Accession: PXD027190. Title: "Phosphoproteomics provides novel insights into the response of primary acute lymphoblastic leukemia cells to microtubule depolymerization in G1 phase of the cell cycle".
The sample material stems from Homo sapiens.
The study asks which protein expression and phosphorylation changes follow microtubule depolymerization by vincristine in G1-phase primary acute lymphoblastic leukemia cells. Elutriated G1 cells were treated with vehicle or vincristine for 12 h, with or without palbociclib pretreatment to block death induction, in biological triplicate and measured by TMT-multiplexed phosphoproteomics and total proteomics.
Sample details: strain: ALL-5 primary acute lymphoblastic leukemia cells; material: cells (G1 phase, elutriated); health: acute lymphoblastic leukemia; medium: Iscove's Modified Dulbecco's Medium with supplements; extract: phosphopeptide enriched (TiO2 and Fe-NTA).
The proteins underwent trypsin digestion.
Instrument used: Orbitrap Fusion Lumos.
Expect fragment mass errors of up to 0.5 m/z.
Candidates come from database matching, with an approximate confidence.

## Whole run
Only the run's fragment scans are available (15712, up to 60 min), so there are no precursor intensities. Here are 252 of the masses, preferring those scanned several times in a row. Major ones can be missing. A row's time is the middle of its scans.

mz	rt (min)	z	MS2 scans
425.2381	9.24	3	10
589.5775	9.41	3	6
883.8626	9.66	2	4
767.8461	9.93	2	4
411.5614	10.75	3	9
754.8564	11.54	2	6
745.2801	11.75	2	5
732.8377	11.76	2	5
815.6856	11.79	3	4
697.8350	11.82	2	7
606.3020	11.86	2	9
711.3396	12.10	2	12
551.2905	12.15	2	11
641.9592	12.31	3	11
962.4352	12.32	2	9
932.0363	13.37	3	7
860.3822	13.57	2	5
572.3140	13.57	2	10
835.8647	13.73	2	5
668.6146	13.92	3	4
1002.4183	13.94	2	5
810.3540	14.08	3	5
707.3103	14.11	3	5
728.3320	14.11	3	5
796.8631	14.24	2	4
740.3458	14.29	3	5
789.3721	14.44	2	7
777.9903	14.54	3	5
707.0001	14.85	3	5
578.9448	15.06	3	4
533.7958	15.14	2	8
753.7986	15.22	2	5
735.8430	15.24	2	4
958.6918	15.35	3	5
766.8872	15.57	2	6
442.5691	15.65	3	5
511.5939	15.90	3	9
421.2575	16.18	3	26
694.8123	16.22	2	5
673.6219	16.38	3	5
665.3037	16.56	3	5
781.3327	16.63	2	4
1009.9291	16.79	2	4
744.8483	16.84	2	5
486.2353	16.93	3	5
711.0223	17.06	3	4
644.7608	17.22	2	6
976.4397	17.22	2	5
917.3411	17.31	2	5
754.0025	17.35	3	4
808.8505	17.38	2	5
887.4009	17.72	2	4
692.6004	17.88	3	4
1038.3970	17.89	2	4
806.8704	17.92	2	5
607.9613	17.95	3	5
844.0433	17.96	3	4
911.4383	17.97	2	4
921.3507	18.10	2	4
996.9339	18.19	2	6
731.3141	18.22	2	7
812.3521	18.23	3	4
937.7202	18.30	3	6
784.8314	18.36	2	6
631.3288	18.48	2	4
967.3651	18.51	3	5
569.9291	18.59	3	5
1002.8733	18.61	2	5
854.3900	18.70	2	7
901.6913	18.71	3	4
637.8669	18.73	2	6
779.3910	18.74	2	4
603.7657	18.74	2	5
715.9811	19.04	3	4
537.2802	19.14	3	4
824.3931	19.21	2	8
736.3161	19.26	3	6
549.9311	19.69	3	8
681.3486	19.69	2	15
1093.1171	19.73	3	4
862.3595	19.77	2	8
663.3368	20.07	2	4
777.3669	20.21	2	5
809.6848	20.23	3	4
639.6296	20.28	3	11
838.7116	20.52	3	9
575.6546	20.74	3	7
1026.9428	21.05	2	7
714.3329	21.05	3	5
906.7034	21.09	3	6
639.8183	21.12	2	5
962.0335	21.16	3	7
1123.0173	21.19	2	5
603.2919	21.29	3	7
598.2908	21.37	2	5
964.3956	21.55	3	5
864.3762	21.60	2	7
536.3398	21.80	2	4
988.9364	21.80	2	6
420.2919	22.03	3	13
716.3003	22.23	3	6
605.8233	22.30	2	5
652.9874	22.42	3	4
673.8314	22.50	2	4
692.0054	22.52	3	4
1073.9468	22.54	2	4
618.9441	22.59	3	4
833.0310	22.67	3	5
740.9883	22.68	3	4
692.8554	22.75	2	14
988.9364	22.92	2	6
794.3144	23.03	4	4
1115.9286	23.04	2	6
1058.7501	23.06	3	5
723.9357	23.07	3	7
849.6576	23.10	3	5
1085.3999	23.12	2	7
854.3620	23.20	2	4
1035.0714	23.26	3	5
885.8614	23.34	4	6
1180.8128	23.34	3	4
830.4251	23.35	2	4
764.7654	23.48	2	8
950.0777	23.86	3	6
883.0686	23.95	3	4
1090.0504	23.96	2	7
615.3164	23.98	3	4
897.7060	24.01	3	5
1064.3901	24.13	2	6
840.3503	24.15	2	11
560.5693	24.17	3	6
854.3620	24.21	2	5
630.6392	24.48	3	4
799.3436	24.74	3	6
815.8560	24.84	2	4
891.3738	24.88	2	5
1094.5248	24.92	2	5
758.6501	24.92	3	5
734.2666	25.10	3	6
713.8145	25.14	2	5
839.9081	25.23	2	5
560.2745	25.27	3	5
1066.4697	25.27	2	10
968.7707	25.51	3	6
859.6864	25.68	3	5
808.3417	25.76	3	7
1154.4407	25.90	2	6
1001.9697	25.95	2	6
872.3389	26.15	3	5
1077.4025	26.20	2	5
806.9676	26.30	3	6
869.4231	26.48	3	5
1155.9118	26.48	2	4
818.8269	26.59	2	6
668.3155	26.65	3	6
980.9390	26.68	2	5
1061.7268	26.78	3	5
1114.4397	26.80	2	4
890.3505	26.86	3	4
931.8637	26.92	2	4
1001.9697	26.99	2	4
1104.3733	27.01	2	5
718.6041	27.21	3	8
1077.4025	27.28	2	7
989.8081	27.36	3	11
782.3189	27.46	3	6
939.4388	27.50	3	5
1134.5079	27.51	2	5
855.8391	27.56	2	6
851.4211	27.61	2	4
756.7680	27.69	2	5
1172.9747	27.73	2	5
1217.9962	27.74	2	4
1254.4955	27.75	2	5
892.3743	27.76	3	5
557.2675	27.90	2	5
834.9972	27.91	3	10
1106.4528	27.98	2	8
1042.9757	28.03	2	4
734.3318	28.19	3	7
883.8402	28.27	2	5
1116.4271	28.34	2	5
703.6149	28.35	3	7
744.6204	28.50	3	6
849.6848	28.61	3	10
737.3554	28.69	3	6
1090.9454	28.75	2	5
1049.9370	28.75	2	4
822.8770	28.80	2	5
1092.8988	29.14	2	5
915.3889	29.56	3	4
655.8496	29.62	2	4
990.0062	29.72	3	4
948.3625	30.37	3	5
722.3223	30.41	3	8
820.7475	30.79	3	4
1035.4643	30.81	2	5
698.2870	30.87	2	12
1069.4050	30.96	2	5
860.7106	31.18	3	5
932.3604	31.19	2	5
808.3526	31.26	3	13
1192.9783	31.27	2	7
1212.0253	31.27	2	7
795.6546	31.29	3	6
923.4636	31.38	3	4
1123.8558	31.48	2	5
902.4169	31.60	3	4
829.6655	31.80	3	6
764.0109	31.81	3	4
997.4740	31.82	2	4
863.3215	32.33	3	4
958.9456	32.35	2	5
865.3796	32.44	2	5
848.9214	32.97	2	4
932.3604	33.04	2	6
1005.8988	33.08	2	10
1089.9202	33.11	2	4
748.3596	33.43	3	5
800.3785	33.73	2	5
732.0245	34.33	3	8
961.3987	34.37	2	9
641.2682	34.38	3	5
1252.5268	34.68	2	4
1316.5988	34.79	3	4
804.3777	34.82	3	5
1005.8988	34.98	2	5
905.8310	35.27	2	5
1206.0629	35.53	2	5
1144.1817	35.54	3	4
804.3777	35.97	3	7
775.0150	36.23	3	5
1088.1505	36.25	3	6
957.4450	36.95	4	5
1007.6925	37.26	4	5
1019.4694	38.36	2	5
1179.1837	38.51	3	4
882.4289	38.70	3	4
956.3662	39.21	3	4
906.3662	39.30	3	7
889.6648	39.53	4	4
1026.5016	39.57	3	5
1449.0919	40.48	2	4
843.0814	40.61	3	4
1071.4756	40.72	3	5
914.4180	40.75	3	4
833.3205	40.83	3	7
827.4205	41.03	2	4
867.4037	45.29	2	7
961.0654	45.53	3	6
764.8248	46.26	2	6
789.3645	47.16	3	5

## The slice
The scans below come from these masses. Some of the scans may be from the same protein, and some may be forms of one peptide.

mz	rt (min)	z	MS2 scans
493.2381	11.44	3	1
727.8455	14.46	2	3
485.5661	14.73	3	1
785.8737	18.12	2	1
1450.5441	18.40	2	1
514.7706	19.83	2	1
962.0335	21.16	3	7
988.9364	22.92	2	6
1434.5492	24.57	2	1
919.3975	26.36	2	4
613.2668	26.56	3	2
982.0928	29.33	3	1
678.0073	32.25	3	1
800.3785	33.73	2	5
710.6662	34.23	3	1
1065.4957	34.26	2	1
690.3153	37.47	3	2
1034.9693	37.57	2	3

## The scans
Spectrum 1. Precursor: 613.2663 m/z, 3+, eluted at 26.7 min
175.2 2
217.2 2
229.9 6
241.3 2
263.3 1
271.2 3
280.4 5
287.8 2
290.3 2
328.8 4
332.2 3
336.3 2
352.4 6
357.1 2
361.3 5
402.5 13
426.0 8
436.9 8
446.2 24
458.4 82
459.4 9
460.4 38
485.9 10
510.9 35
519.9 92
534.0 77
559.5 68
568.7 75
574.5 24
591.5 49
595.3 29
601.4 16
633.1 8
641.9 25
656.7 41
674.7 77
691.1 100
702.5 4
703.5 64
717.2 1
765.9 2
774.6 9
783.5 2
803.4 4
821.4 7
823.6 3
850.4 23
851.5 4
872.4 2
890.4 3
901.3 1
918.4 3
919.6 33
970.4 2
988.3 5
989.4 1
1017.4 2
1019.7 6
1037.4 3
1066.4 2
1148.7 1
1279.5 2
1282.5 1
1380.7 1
Matched peaks: 175.2 (y1), 290.3 (y2), 361.3 (y3), 458.4 (y4), 229.9 (y4++), 559.5 (y5), 280.4 (y5++), 674.7 (y6), 821.4 (y7), 988.3 (y8), 568.7 (y9++), 633.1 (y10++), 574.5 (b3), 703.5 (b4), 850.4 (b5), 426.0 (b5++), 1380.7 (b9), 691.1 (b9++), 328.8 (y6-H2O++), 803.4 (y7-H2O), 402.5 (y7-H2O++), 890.4 (y8-H3PO4), 485.9 (y8-H2O++), 919.6 (b6-H3PO4), 460.4 (b6-H3PO4++), 534.0 (b7-H3PO4++), 591.5 (b8-H3PO4++), 641.9 (b9-H3PO4++), 765.9 (b11-H2O++), 823.6 (b12-H2O++), 446.2 (y8-H3PO4++ or b2), 459.4 (y4 M+1), 851.5 (b5 M+1), 989.4 (y8 M+1)
First choice: (tmt)-SEQEFS(ph)FDTPADR - high

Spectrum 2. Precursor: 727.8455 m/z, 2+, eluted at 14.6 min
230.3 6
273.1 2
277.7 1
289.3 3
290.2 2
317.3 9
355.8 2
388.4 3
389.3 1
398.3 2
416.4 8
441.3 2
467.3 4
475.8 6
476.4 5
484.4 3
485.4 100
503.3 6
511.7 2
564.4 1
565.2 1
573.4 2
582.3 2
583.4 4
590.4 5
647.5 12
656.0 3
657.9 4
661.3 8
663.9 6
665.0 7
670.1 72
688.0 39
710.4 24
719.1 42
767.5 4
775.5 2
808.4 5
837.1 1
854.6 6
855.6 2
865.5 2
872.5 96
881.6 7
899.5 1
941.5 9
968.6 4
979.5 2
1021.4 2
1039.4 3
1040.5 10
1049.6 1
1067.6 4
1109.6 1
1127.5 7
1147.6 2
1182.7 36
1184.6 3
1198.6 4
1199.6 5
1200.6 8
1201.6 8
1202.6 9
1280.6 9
Matched peaks: 476.4 (y4), 590.4 (y5), 647.5 (y6), 872.5 (y8), 1039.4 (y9), 317.3 (b1), 416.4 (b2), 583.4 (b3), 808.4 (b5), 865.5 (b6), 979.5 (b7), 1280.6 (b10), 273.1 (y2-NH3), 854.6 (y8-H2O), 941.5 (y9-H3PO4), 1021.4 (y9-H2O), 1040.5 (y10-H3PO4), 398.3 (b2-H2O), 485.4 (b3-H3PO4), 582.3 (b4-H3PO4), 710.4 (b5-H3PO4), 767.5 (b6-H3PO4), 881.6 (b7-H3PO4), 968.6 (b8-H3PO4), 1067.6 (b9-H3PO4), 1147.6 (b9-H2O), 1182.7 (b10-H3PO4), 289.3 (a1), 388.4 (a2), 719.1 (precursor-H2O++)
First choice: (tmt)-SVS(ph)PQGNSVDR - high

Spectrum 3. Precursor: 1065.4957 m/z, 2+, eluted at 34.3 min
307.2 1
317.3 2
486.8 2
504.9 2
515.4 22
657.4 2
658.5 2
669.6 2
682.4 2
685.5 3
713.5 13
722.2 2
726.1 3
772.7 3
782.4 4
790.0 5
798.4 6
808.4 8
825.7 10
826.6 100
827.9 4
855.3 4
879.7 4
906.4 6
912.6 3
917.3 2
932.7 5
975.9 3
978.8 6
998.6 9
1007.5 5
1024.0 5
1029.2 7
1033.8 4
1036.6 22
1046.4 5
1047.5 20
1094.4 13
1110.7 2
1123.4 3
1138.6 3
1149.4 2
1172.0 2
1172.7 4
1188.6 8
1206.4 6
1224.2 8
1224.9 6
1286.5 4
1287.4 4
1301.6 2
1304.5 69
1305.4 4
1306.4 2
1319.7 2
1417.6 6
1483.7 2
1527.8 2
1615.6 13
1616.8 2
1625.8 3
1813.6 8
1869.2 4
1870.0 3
Matched peaks: 906.4 (y7), 1007.5 (y8), 1094.4 (y9), 1304.5 (y11), 1417.6 (y12), 1615.6 (y14), 317.3 (b1), 515.4 (b3), 713.5 (b5), 826.6 (b6), 1036.6 (b8), 1224.9 (b10), 1625.8 (b13), 1206.4 (y11-H3PO4), 1286.5 (y11-H2O), 1319.7 (y12-H3PO4), 1527.8 (b13-H3PO4), 685.5 (a5), 798.4 (a6), 1287.4 (y11-H2O M+1), 1305.4 (y11 M+1), 1616.8 (y14 M+1)
First choice: (tmt)-SPTPTLPLSTS(ph)SFDEQN - medium; or (tmt)-SPTPTLPLSTSS(ph)FDEQN - very low
The doubt is over which residue is modified.

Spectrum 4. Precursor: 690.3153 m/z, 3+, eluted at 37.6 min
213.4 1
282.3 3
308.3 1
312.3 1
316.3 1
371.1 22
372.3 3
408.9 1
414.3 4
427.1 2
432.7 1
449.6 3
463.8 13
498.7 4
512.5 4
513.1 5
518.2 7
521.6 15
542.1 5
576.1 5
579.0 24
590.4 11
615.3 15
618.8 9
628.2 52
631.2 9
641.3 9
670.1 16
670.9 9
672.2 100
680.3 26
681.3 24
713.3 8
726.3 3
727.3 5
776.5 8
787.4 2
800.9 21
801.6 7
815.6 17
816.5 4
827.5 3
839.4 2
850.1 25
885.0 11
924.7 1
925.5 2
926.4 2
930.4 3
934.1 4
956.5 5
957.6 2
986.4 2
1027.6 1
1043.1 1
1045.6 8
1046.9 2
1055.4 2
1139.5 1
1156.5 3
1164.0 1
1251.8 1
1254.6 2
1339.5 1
Matched peaks: 371.1 (y4), 518.2 (y5), 815.6 (y8), 930.4 (y9), 1045.6 (y10), 713.3 (b5), 1254.6 (b10), 628.2 (b10++), 776.5 (b13++), 850.1 (b14++), 934.1 (b16++), 615.3 (b5-H3PO4), 827.5 (b7-H3PO4), 521.6 (b9-H3PO4++), 1156.5 (b10-H3PO4), 579.0 (b10-H3PO4++), 618.8 (b10-H2O++), 727.3 (b13-H3PO4++), 800.9 (b14-H3PO4++), 885.0 (b16-H3PO4++), 372.3 (y4 M+1), 816.5 (y8 M+1)
First choice: (tmt)-SSAS(ph)APDVDDPEAFPALA - very low; or (tmt)-S(ph)SASAPDVDDPEAFPALA - very low; or (tmt)-SS(ph)ASAPDVDDPEAFPALA - very low
The doubt is over which residue is modified.

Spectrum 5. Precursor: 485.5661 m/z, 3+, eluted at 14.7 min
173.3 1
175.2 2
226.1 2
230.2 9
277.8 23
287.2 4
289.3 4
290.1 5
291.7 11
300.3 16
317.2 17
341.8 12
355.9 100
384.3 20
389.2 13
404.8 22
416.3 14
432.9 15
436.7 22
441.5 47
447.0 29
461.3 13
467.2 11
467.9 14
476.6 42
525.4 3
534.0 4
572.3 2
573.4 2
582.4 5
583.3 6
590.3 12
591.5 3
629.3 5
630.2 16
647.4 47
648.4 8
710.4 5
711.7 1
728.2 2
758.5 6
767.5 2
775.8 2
Same neutral mass as scan 2, at another charge and at about the same time. Shared peaks include scan 2's b1, b2, b3, y5 and y6.
Matched peaks: 175.2 (y1), 290.1 (y2), 389.2 (y3), 590.3 (y5), 647.4 (y6), 436.7 (y8++), 317.2 (b1), 416.3 (b2), 583.3 (b3), 404.8 (b5++), 534.0 (b8++), 629.3 (y6-H2O), 758.5 (y7-NH3), 582.4 (b4-H3PO4), 710.4 (b5-H3PO4), 355.9 (b5-H3PO4++), 767.5 (b6-H3PO4), 384.3 (b6-H3PO4++), 441.5 (b7-H3PO4++), 289.3 (a1), 591.5 (y5 M+1), 648.4 (y6 M+1)
First choice: (tmt)-SVS(ph)PQGNSVDR - high

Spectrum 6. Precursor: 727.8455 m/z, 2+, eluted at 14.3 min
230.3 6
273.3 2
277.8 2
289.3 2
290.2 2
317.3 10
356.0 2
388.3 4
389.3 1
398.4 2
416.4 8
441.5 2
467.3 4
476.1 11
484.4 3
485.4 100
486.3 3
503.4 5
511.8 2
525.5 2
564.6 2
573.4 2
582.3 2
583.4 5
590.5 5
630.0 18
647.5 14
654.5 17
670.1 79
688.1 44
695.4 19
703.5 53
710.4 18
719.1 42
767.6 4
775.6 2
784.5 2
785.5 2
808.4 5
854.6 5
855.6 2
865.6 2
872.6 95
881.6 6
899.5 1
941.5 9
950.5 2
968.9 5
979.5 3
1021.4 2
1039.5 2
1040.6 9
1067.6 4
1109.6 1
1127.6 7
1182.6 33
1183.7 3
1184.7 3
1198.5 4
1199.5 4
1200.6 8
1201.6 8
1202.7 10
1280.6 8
The same precursor as scan 2 and at about the same time. Recurring here: scan 2's b6, b7, b10, y4, y5, y6, y8 and y9.
Matched peaks: 476.1 (y4), 590.5 (y5), 647.5 (y6), 775.6 (y7), 872.6 (y8), 1039.5 (y9), 317.3 (b1), 416.4 (b2), 583.4 (b3), 808.4 (b5), 865.6 (b6), 979.5 (b7), 1280.6 (b10), 573.4 (y5-NH3), 854.6 (y8-H2O), 941.5 (y9-H3PO4), 1021.4 (y9-H2O), 1040.6 (y10-H3PO4), 398.4 (b2-H2O), 485.4 (b3-H3PO4), 582.3 (b4-H3PO4), 710.4 (b5-H3PO4), 767.6 (b6-H3PO4), 881.6 (b7-H3PO4), 1067.6 (b9-H3PO4), 1182.6 (b10-H3PO4), 289.3 (a1), 719.1 (precursor-H2O++), 486.3 (b3-H3PO4 M+1), 1183.7 (b10-H3PO4 M+1)
First choice: (tmt)-SVS(ph)PQGNSVDR - high

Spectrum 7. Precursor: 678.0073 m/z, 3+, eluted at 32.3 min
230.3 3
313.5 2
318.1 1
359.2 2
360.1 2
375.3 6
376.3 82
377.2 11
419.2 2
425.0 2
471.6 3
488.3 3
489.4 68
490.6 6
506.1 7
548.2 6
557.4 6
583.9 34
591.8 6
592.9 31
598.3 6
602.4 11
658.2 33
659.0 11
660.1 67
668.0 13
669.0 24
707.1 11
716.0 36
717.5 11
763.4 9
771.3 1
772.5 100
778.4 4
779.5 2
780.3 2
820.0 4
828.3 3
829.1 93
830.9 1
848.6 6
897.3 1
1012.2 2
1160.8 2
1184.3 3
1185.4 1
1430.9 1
Matched peaks: 376.3 (y1), 489.4 (y2), 602.4 (y3), 717.5 (y4), 848.6 (y5), 425.0 (y5++), 897.3 (b6), 557.4 (b8++), 592.9 (b9++), 658.2 (b10++), 716.0 (b11++), 772.5 (b12++), 829.1 (b13++), 778.4 (b5-H2O), 548.2 (b8-H2O++), 583.9 (b9-H2O++), 707.1 (b11-H2O++), 763.4 (b12-H2O++), 820.0 (b13-H2O++), 377.2 (y1 M+1), 490.6 (y2 M+1), 779.5 (b5-H2O M+1)
First choice: (tmt)-SS(ph)PQSTDTAMDLLK(tmt) - medium; or (tmt)-S(ph)SPQSTDTAMDLLK(tmt) - very low; or (tmt)-SSPQS(ph)TDTAMDLLK(tmt) - very low
The doubt is over which residue is modified.

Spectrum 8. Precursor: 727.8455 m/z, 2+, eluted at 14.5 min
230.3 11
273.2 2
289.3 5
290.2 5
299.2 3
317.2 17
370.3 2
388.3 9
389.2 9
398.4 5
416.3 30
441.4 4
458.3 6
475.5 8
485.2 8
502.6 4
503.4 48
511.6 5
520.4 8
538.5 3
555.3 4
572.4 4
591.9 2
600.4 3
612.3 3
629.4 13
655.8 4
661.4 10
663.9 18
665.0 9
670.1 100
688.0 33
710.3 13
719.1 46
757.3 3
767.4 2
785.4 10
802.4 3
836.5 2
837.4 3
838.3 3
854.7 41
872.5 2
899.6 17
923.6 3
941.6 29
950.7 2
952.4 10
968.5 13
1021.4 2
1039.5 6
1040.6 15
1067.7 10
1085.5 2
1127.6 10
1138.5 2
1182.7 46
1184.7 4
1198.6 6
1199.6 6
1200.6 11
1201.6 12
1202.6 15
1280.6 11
Same precursor as scan 2 and at about the same time. A modification may sit on another residue here, which would move the fragments between the two sites. Shared peaks include scan 2's b1, b2, b10 and y9.
Matched peaks: 290.2 (y2), 670.1 (y5), 952.4 (y8), 1039.5 (y9), 520.4 (y9++), 1138.5 (y10), 317.2 (b1), 416.3 (b2), 503.4 (b3), 600.4 (b4), 785.4 (b6), 899.6 (b7), 1280.6 (b10), 273.2 (y2-NH3), 458.3 (y4-H3PO4), 629.4 (y6-H3PO4), 710.3 (y6-NH3), 757.3 (y7-H3PO4), 837.4 (y7-H2O), 838.3 (y7-NH3), 941.6 (y9-H3PO4), 1021.4 (y9-H2O), 1040.6 (y10-H3PO4), 398.4 (b2-H2O), 767.4 (b6-H2O), 968.5 (b8-H3PO4), 1067.7 (b9-H3PO4), 1182.7 (b10-H3PO4), 289.3 (a1), 388.3 (a2), 719.1 (precursor-H2O++)
First choice: (tmt)-SVSPQGNS(ph)VDR - high

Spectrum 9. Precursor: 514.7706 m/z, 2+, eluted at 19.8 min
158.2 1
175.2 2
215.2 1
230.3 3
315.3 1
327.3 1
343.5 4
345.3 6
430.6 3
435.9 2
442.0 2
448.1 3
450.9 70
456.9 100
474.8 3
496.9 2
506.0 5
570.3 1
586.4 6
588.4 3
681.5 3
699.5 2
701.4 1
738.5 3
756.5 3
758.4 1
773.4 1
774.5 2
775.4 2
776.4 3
Matched peaks: 175.2 (y1), 345.3 (y3), 343.5 (b1), 430.6 (b2), 588.4 (y6-H3PO4), 586.4 (b4-H3PO4), 699.5 (b5-H3PO4), 756.5 (b6-H3PO4), 506.0 (precursor-H2O++)
First choice: (tmt)-LSSS(ph)LGR - low; or (tmt)-LSS(ph)SLGR - very low; or (tmt)-LS(ph)SSLGR - very low; or (tmt)-ISSS(ph)LGR - very low

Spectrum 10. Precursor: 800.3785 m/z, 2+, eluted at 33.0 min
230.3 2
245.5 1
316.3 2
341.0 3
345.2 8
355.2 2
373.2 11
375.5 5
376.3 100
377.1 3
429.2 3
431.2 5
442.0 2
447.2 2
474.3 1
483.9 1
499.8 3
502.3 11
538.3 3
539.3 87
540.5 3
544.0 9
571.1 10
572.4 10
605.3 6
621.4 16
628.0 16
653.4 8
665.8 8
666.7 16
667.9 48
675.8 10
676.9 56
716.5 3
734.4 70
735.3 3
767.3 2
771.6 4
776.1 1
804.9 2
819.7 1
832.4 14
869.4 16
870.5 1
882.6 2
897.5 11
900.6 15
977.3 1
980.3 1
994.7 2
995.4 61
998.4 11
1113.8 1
Matched peaks: 376.3 (y1), 621.4 (b3), 734.4 (b4), 429.2 (y2-H2O), 716.5 (b4-H2O), 998.4 (b6-H2O), 735.3 (b4 M+1)
First choice: (tmt)-M(ox)DEIS(ph)DHAK(tmt) - low

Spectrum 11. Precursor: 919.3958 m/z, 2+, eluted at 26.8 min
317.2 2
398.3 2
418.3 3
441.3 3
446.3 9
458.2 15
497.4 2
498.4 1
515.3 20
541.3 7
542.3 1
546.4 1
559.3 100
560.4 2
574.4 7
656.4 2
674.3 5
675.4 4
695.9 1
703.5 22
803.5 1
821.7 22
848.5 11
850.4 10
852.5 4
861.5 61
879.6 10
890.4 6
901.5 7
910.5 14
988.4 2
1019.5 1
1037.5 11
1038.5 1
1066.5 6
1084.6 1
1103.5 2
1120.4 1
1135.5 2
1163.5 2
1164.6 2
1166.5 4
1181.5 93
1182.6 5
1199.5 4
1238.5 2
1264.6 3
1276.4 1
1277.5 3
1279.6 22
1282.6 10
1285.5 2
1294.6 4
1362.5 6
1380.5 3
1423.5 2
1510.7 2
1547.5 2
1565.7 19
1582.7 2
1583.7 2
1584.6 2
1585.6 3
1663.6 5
Same neutral mass as scan 1, in a different charge state and at about the same time. Shared peaks include scan 1's b3, b4, b5, b9, y4, y5, y6 and y8.
Matched peaks: 458.2 (y4), 559.3 (y5), 674.3 (y6), 988.4 (y8), 1264.6 (y10), 317.2 (b1), 446.3 (b2), 574.4 (b3), 703.5 (b4), 850.4 (b5), 1164.6 (b7), 1279.6 (b8), 1380.5 (b9), 441.3 (y4-NH3), 541.3 (y5-H2O), 656.4 (y6-H2O), 890.4 (y8-H3PO4), 1037.5 (y9-H3PO4), 1166.5 (y10-H3PO4), 1294.6 (y11-H3PO4), 1066.5 (b7-H3PO4), 1181.5 (b8-H3PO4), 1282.6 (b9-H3PO4), 1362.5 (b9-H2O), 1565.7 (b12-H3PO4), 418.3 (a2), 910.5 (precursor-H2O++), 560.4 (y5 M+1), 1038.5 (y9-H3PO4 M+1), 1182.6 (b8-H3PO4 M+1)
First choice: (tmt)-SEQEFS(ph)FDTPADR - high

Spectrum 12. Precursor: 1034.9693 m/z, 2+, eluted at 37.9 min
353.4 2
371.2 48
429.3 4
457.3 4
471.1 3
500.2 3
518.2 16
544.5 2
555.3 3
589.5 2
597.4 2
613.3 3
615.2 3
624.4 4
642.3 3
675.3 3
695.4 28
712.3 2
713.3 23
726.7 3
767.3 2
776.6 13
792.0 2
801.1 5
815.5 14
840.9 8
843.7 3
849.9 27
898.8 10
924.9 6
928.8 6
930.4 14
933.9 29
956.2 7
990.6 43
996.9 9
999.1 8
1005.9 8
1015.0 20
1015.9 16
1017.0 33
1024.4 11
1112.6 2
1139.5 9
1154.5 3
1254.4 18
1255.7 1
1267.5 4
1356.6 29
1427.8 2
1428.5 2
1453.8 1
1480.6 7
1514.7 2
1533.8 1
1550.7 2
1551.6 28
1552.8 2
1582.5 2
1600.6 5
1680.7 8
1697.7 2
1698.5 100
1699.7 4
Matched peaks: 371.2 (y4), 518.2 (y5), 815.5 (y8), 930.4 (y9), 1356.6 (y13), 1514.7 (y15), 555.3 (b3), 642.3 (b4), 713.3 (b5), 1024.4 (b8), 1139.5 (b9), 1254.4 (b10), 1480.6 (b12), 1551.6 (b13), 1698.5 (b14), 457.3 (b3-H3PO4), 615.2 (b5-H3PO4), 695.4 (b5-H2O), 712.3 (b6-H3PO4), 1453.8 (b13-H3PO4), 1600.6 (b14-H3PO4), 1680.7 (b14-H2O), 1697.7 (b15-H3PO4), 1552.8 (b13 M+1), 1699.7 (b14 M+1)
First choice: (tmt)-SS(ph)ASAPDVDDPEAFPALA - medium; or (tmt)-S(ph)SASAPDVDDPEAFPALA - very low
The doubt is over which residue is modified.

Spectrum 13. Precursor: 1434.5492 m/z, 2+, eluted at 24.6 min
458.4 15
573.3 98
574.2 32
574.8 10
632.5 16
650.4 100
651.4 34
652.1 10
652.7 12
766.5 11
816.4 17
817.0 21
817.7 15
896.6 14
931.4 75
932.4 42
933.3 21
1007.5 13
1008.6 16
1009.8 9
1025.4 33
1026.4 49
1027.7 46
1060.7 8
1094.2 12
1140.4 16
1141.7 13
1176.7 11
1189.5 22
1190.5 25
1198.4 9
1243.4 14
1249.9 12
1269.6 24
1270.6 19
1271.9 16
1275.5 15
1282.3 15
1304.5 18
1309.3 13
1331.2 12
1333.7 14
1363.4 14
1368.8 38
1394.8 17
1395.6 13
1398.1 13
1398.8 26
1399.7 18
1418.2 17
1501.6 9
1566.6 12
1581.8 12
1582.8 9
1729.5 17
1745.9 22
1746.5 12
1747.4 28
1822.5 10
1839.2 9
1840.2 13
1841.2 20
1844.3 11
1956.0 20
Matched peaks: 650.4 (y6), 896.6 (y8), 1025.4 (y9), 1140.4 (y10), 1269.6 (y11), 1398.8 (y12), 458.4 (b2), 573.3 (b3), 816.4 (b5), 931.4 (b6), 1060.7 (b7), 1189.5 (b8), 1007.5 (y9-H2O), 1501.6 (b11-H3PO4), 1745.9 (b13-H3PO4), 1275.5 (a9), 1581.8 (y14-H3PO4 or b11-H2O), 574.2 (b3 M+1), 651.4 (y6 M+1), 932.4 (b6 M+1), 1270.6 (y11 M+1), 1399.7 (y12 M+1)
First choice: (tmt)-EVDQDDEENS(ph)EEDEMDSGTMVR - high

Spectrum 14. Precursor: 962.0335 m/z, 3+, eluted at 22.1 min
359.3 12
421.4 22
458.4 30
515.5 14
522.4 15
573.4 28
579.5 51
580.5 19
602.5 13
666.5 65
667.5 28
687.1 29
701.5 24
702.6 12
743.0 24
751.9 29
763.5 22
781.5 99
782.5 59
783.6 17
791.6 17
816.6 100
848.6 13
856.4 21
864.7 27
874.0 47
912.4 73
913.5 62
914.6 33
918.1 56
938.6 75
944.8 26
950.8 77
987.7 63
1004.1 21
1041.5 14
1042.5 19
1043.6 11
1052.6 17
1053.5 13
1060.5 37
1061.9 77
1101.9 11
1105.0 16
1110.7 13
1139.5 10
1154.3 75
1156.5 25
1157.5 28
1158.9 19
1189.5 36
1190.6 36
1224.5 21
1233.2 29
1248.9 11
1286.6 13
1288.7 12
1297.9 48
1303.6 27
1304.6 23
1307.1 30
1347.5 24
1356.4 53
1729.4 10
Compared with scan 13, the neutral mass is about 15.99 Da heavier. The peaks in common include that scan's b2, b3, b5, b7 and b8. Shifted by that mass: scan 13's y6 to 666.5, y8 to 912.4, y9 to 1041.5.
Matched peaks: 421.4 (y3), 522.4 (y4), 579.5 (y5), 666.5 (y6), 781.5 (y7), 912.4 (y8), 1041.5 (y9), 848.6 (y14++), 359.3 (b1), 458.4 (b2), 573.4 (b3), 701.5 (b4), 816.6 (b5), 1060.5 (b7), 1189.5 (b8), 1303.6 (b9), 1052.6 (b15++), 763.5 (y7-H2O), 1139.5 (y10-NH3), 1042.5 (b7-H2O), 1286.6 (b9-NH3), 791.6 (y13++ or b11-H2O++), 1156.5 (y10 or y19++), 580.5 (y5 M+1), 667.5 (y6 M+1), 702.6 (b4 M+1), 782.5 (y7 M+1), 1043.6 (b7-H2O M+1), 1304.6 (b9 M+1)
First choice: (tmt)-EVDQDDEENS(ph)EEDEMDSGTM(ox)VR - high

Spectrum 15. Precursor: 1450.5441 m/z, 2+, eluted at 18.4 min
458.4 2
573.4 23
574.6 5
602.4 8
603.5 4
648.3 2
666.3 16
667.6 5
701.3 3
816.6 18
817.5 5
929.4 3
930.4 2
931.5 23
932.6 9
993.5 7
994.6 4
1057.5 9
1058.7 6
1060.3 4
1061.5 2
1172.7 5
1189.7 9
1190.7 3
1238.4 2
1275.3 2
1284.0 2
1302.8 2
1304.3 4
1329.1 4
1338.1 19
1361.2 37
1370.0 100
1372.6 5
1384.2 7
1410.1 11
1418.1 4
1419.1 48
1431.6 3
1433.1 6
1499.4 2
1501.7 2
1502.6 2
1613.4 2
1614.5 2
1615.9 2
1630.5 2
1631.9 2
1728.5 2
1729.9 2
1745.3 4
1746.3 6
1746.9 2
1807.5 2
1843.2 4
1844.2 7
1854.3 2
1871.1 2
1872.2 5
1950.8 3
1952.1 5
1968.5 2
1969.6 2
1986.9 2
Relative to scan 14, the neutral mass is about 15.99 Da heavier. Shared peaks include scan 14's b2, b3, b4, b5, b8 and y6. Moved by the same mass: scan 14's y9 to 1057.5.
Matched peaks: 666.3 (y6), 1057.5 (y9), 458.4 (b2), 573.4 (b3), 701.3 (b4), 816.6 (b5), 931.5 (b6), 1189.7 (b8), 1986.9 (y17-H3PO4), 1372.6 (b10-H3PO4), 1501.7 (b11-H3PO4), 817.5 (b5 M+1), 932.6 (b6 M+1), 1058.7 (y9 M+1), 1190.7 (b8 M+1), 1502.6 (b11-H3PO4 M+1)
First choice: (tmt)-EVDQDDEENS(ph)EEDEM(ox)DSGTM(ox)VR - high

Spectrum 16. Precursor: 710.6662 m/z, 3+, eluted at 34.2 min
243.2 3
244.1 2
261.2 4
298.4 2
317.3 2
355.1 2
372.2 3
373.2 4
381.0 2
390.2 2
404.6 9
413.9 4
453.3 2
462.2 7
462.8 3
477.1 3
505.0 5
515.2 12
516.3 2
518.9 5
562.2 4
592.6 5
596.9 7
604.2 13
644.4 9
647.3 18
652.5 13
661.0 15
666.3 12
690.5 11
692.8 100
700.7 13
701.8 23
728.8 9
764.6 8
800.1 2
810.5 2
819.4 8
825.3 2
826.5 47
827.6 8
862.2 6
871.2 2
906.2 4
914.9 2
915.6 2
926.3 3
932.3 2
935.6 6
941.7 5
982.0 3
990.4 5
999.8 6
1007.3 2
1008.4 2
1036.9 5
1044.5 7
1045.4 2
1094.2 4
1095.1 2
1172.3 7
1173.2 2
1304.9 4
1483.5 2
Matched peaks: 261.2 (y2), 390.2 (y3), 652.5 (y5), 1007.3 (y8), 317.3 (b1), 515.2 (b3), 826.5 (b6), 1036.9 (b8), 518.9 (b8++), 935.6 (b15++), 999.8 (b16++), 243.2 (y2-H2O), 372.2 (y3-H2O), 373.2 (y3-NH3), 604.2 (b10-H2O++), 647.3 (b11-H3PO4++), 764.6 (b13-H3PO4++), 862.2 (b14-H2O++), 516.3 (b3 M+1), 827.6 (b6 M+1), 1008.4 (y8 M+1)
First choice: (tmt)-SPTPTLPLSTS(ph)SFDEQN - medium; or (tmt)-SPTPTLPLSTSS(ph)FDEQN - very low
The doubt is over which residue is modified.

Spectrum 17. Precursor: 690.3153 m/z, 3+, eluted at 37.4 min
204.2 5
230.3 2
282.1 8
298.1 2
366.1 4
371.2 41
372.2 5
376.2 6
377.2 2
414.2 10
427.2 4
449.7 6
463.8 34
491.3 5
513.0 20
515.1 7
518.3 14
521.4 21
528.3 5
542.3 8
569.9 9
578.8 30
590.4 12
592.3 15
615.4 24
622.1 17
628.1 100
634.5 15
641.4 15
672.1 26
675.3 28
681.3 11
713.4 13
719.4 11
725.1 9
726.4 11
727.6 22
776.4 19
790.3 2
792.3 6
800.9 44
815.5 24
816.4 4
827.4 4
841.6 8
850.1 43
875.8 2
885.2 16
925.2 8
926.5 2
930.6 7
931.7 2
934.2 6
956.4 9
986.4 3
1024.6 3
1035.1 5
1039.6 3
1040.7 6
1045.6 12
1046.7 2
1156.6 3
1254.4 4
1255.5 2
Matched peaks: 371.2 (y4), 518.3 (y5), 815.5 (y8), 930.6 (y9), 1045.6 (y10), 713.4 (b5), 1024.6 (b8), 513.0 (b8++), 628.1 (b10++), 776.4 (b13++), 850.1 (b14++), 934.2 (b16++), 615.4 (b5-H3PO4), 792.3 (b6-H2O), 827.4 (b7-H3PO4), 926.5 (b8-H3PO4), 521.4 (b9-H3PO4++), 1156.6 (b10-H3PO4), 578.8 (b10-H3PO4++), 727.6 (b13-H3PO4++), 800.9 (b14-H3PO4++), 885.2 (b16-H3PO4++), 925.2 (b16-H2O++), 376.2 (a2), 372.2 (y4 M+1), 816.4 (y8 M+1), 931.7 (y9 M+1), 1046.7 (y10 M+1)
First choice: (tmt)-SSAS(ph)APDVDDPEAFPALA - very low; or (tmt)-S(ph)SASAPDVDDPEAFPALA - very low; or (tmt)-SS(ph)ASAPDVDDPEAFPALA - very low
The doubt is over which residue is modified.

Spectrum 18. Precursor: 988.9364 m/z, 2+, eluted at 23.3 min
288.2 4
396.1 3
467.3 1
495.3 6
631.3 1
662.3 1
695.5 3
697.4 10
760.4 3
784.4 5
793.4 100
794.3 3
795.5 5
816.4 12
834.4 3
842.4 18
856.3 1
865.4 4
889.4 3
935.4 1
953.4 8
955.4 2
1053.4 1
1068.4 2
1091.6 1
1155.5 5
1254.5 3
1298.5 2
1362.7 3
Matched peaks: nothing assigned
First choice: no confident match

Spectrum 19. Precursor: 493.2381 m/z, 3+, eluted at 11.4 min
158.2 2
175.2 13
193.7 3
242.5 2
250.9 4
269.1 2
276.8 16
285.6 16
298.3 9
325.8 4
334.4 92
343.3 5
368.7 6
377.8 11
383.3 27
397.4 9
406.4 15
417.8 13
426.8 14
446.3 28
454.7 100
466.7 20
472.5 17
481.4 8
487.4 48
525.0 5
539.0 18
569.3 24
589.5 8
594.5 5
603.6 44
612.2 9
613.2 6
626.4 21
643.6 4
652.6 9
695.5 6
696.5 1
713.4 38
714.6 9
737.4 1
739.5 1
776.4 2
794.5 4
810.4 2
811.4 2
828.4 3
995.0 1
Matched peaks: 175.2 (y1), 569.3 (y5), 285.6 (y5++), 626.4 (y6), 713.4 (y7), 828.4 (y8), 193.7 (b1++), 325.8 (b3++), 383.3 (b4++), 426.8 (b5++), 652.6 (b10++), 334.4 (b4-H3PO4++), 377.8 (b5-H3PO4++), 417.8 (b5-H2O++), 446.3 (b6-H2O++), 539.0 (b9-H3PO4++), 603.6 (b10-H3PO4++), 276.8 (b3-H3PO4++ or y5-NH3++), 406.4 (b6-H3PO4++ or y8-NH3++), 487.4 (precursor-H2O+++), 714.6 (y7 M+1)
First choice: (tmt)-RPS(ph)DSGPPAER - high

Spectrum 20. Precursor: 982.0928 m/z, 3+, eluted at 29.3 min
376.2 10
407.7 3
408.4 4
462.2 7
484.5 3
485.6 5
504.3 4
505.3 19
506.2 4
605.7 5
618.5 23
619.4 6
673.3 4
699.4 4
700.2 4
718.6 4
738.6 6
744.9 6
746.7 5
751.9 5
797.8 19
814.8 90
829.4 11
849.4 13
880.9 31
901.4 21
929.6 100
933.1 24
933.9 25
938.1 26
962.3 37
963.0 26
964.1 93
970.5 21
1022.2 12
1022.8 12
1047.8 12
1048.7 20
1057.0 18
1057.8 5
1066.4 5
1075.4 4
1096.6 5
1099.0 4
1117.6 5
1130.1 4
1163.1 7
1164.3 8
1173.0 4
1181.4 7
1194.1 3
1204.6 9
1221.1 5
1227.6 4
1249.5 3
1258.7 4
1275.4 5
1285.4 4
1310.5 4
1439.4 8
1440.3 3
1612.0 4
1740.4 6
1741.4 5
Matched peaks: 376.2 (y1), 505.3 (y2), 618.5 (y3), 814.8 (y5), 407.7 (y5++), 901.4 (y6), 1117.6 (y8), 1204.6 (y9), 1066.4 (b7), 1181.4 (b8), 1310.5 (b9), 1439.4 (b10), 1740.4 (b13), 1022.8 (b16++), 699.4 (y4-H2O), 963.0 (b15-H2O++), 1057.0 (b17-H2O++), 506.2 (y2 M+1), 619.4 (y3 M+1), 1440.3 (b10 M+1), 1741.4 (b13 M+1)
First choice: (tmt)-SS(ph)S(ph)NDSVDEETAESDTSPVLEK(tmt) - very low; or (tmt)-SS(ph)SNDS(ph)VDEETAESDTSPVLEK(tmt) - very low; or (tmt)-SSS(ph)NDS(ph)VDEETAESDTSPVLEK(tmt) - very low; or (tmt)-S(ph)SS(ph)NDSVDEETAESDTSPVLEK(tmt) - very low
The doubt is over which residue is modified.

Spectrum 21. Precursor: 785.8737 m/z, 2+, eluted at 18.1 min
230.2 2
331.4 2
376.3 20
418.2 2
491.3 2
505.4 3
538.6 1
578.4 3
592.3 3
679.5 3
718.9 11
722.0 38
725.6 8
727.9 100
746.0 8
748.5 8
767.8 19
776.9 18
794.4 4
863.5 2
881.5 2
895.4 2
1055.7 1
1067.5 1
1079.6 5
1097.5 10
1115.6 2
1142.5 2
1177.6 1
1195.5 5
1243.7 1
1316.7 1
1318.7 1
Matched peaks: 376.3 (y1), 491.3 (y2), 578.4 (y3), 725.6 (y4), 331.4 (b1), 418.2 (b2), 505.4 (b3), 592.3 (b4), 679.5 (b5), 1195.5 (b9), 794.4 (y5-H3PO4), 881.5 (y6-H3PO4), 1142.5 (y9-H3PO4), 748.5 (b6-H3PO4), 895.4 (b7-H3PO4), 1097.5 (b9-H3PO4), 1177.6 (b9-H2O), 776.9 (precursor-H2O++)
First choice: (tmt)-TSSSSS(ph)FSDK(tmt) - fairly high; or (tmt)-TSSSS(ph)SFSDK(tmt) - very low
The doubt is over which residue is modified.

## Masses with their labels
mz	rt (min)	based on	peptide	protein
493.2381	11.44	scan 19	(tmt)-RPS(ph)DSGPPAER	RTKN
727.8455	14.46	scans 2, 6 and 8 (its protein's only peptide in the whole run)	(tmt)-SVSPQGNS(ph)VDR	NCF4 (rests on one peptide)
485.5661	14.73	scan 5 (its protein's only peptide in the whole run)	(tmt)-SVS(ph)PQGNSVDR	NCF4 (rests on one peptide)
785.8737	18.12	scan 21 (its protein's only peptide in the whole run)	(tmt)-TSSSSS(ph)FSDK(tmt) (site uncertain)	MLLT1 (rests on one peptide)
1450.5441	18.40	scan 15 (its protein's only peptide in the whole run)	(tmt)-EVDQDDEENS(ph)EEDEM(ox)DSGTM(ox)VR	STK4 (rests on one peptide)
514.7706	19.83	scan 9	(tmt)-LSSS(ph)LGR (site uncertain)	RTKN (or a close relative)
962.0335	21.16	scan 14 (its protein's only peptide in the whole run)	(tmt)-EVDQDDEENS(ph)EEDEMDSGTM(ox)VR	STK4 (rests on one peptide)
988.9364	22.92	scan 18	unknown	-
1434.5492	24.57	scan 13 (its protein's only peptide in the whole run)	(tmt)-EVDQDDEENS(ph)EEDEMDSGTMVR	STK4 (rests on one peptide)
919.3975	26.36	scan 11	(tmt)-SEQEFS(ph)FDTPADR	SCAF11
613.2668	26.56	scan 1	(tmt)-SEQEFS(ph)FDTPADR	SCAF11
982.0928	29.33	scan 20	(tmt)-SS(ph)S(ph)NDSVDEETAESDTSPVLEK(tmt) (only a guess)	SCAF11, if the peptide is right
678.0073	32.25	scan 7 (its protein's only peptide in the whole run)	(tmt)-SS(ph)PQSTDTAMDLLK(tmt) (site uncertain)	HMGXB4 (rests on one peptide)
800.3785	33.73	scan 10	(tmt)-M(ox)DEIS(ph)DHAK(tmt) (only a guess)	EIF5, if the peptide is right
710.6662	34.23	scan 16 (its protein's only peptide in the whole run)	(tmt)-SPTPTLPLSTS(ph)SFDEQN (site uncertain)	PRR11 (rests on one peptide)
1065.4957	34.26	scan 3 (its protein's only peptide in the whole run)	(tmt)-SPTPTLPLSTS(ph)SFDEQN (site uncertain)	PRR11 (rests on one peptide)
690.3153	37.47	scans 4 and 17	(tmt)-SSAS(ph)APDVDDPEAFPALA (site uncertain)	SERBP1
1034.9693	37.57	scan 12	(tmt)-SS(ph)ASAPDVDDPEAFPALA (site uncertain)	SERBP1

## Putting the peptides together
- Scans 9 and 19: 2 peptides of Rhotekin (RTKN, Q9BST9). These scans cover residues 104-114 and 217-223 of its 563 residues. 1 of the peptides could also come from a close relative.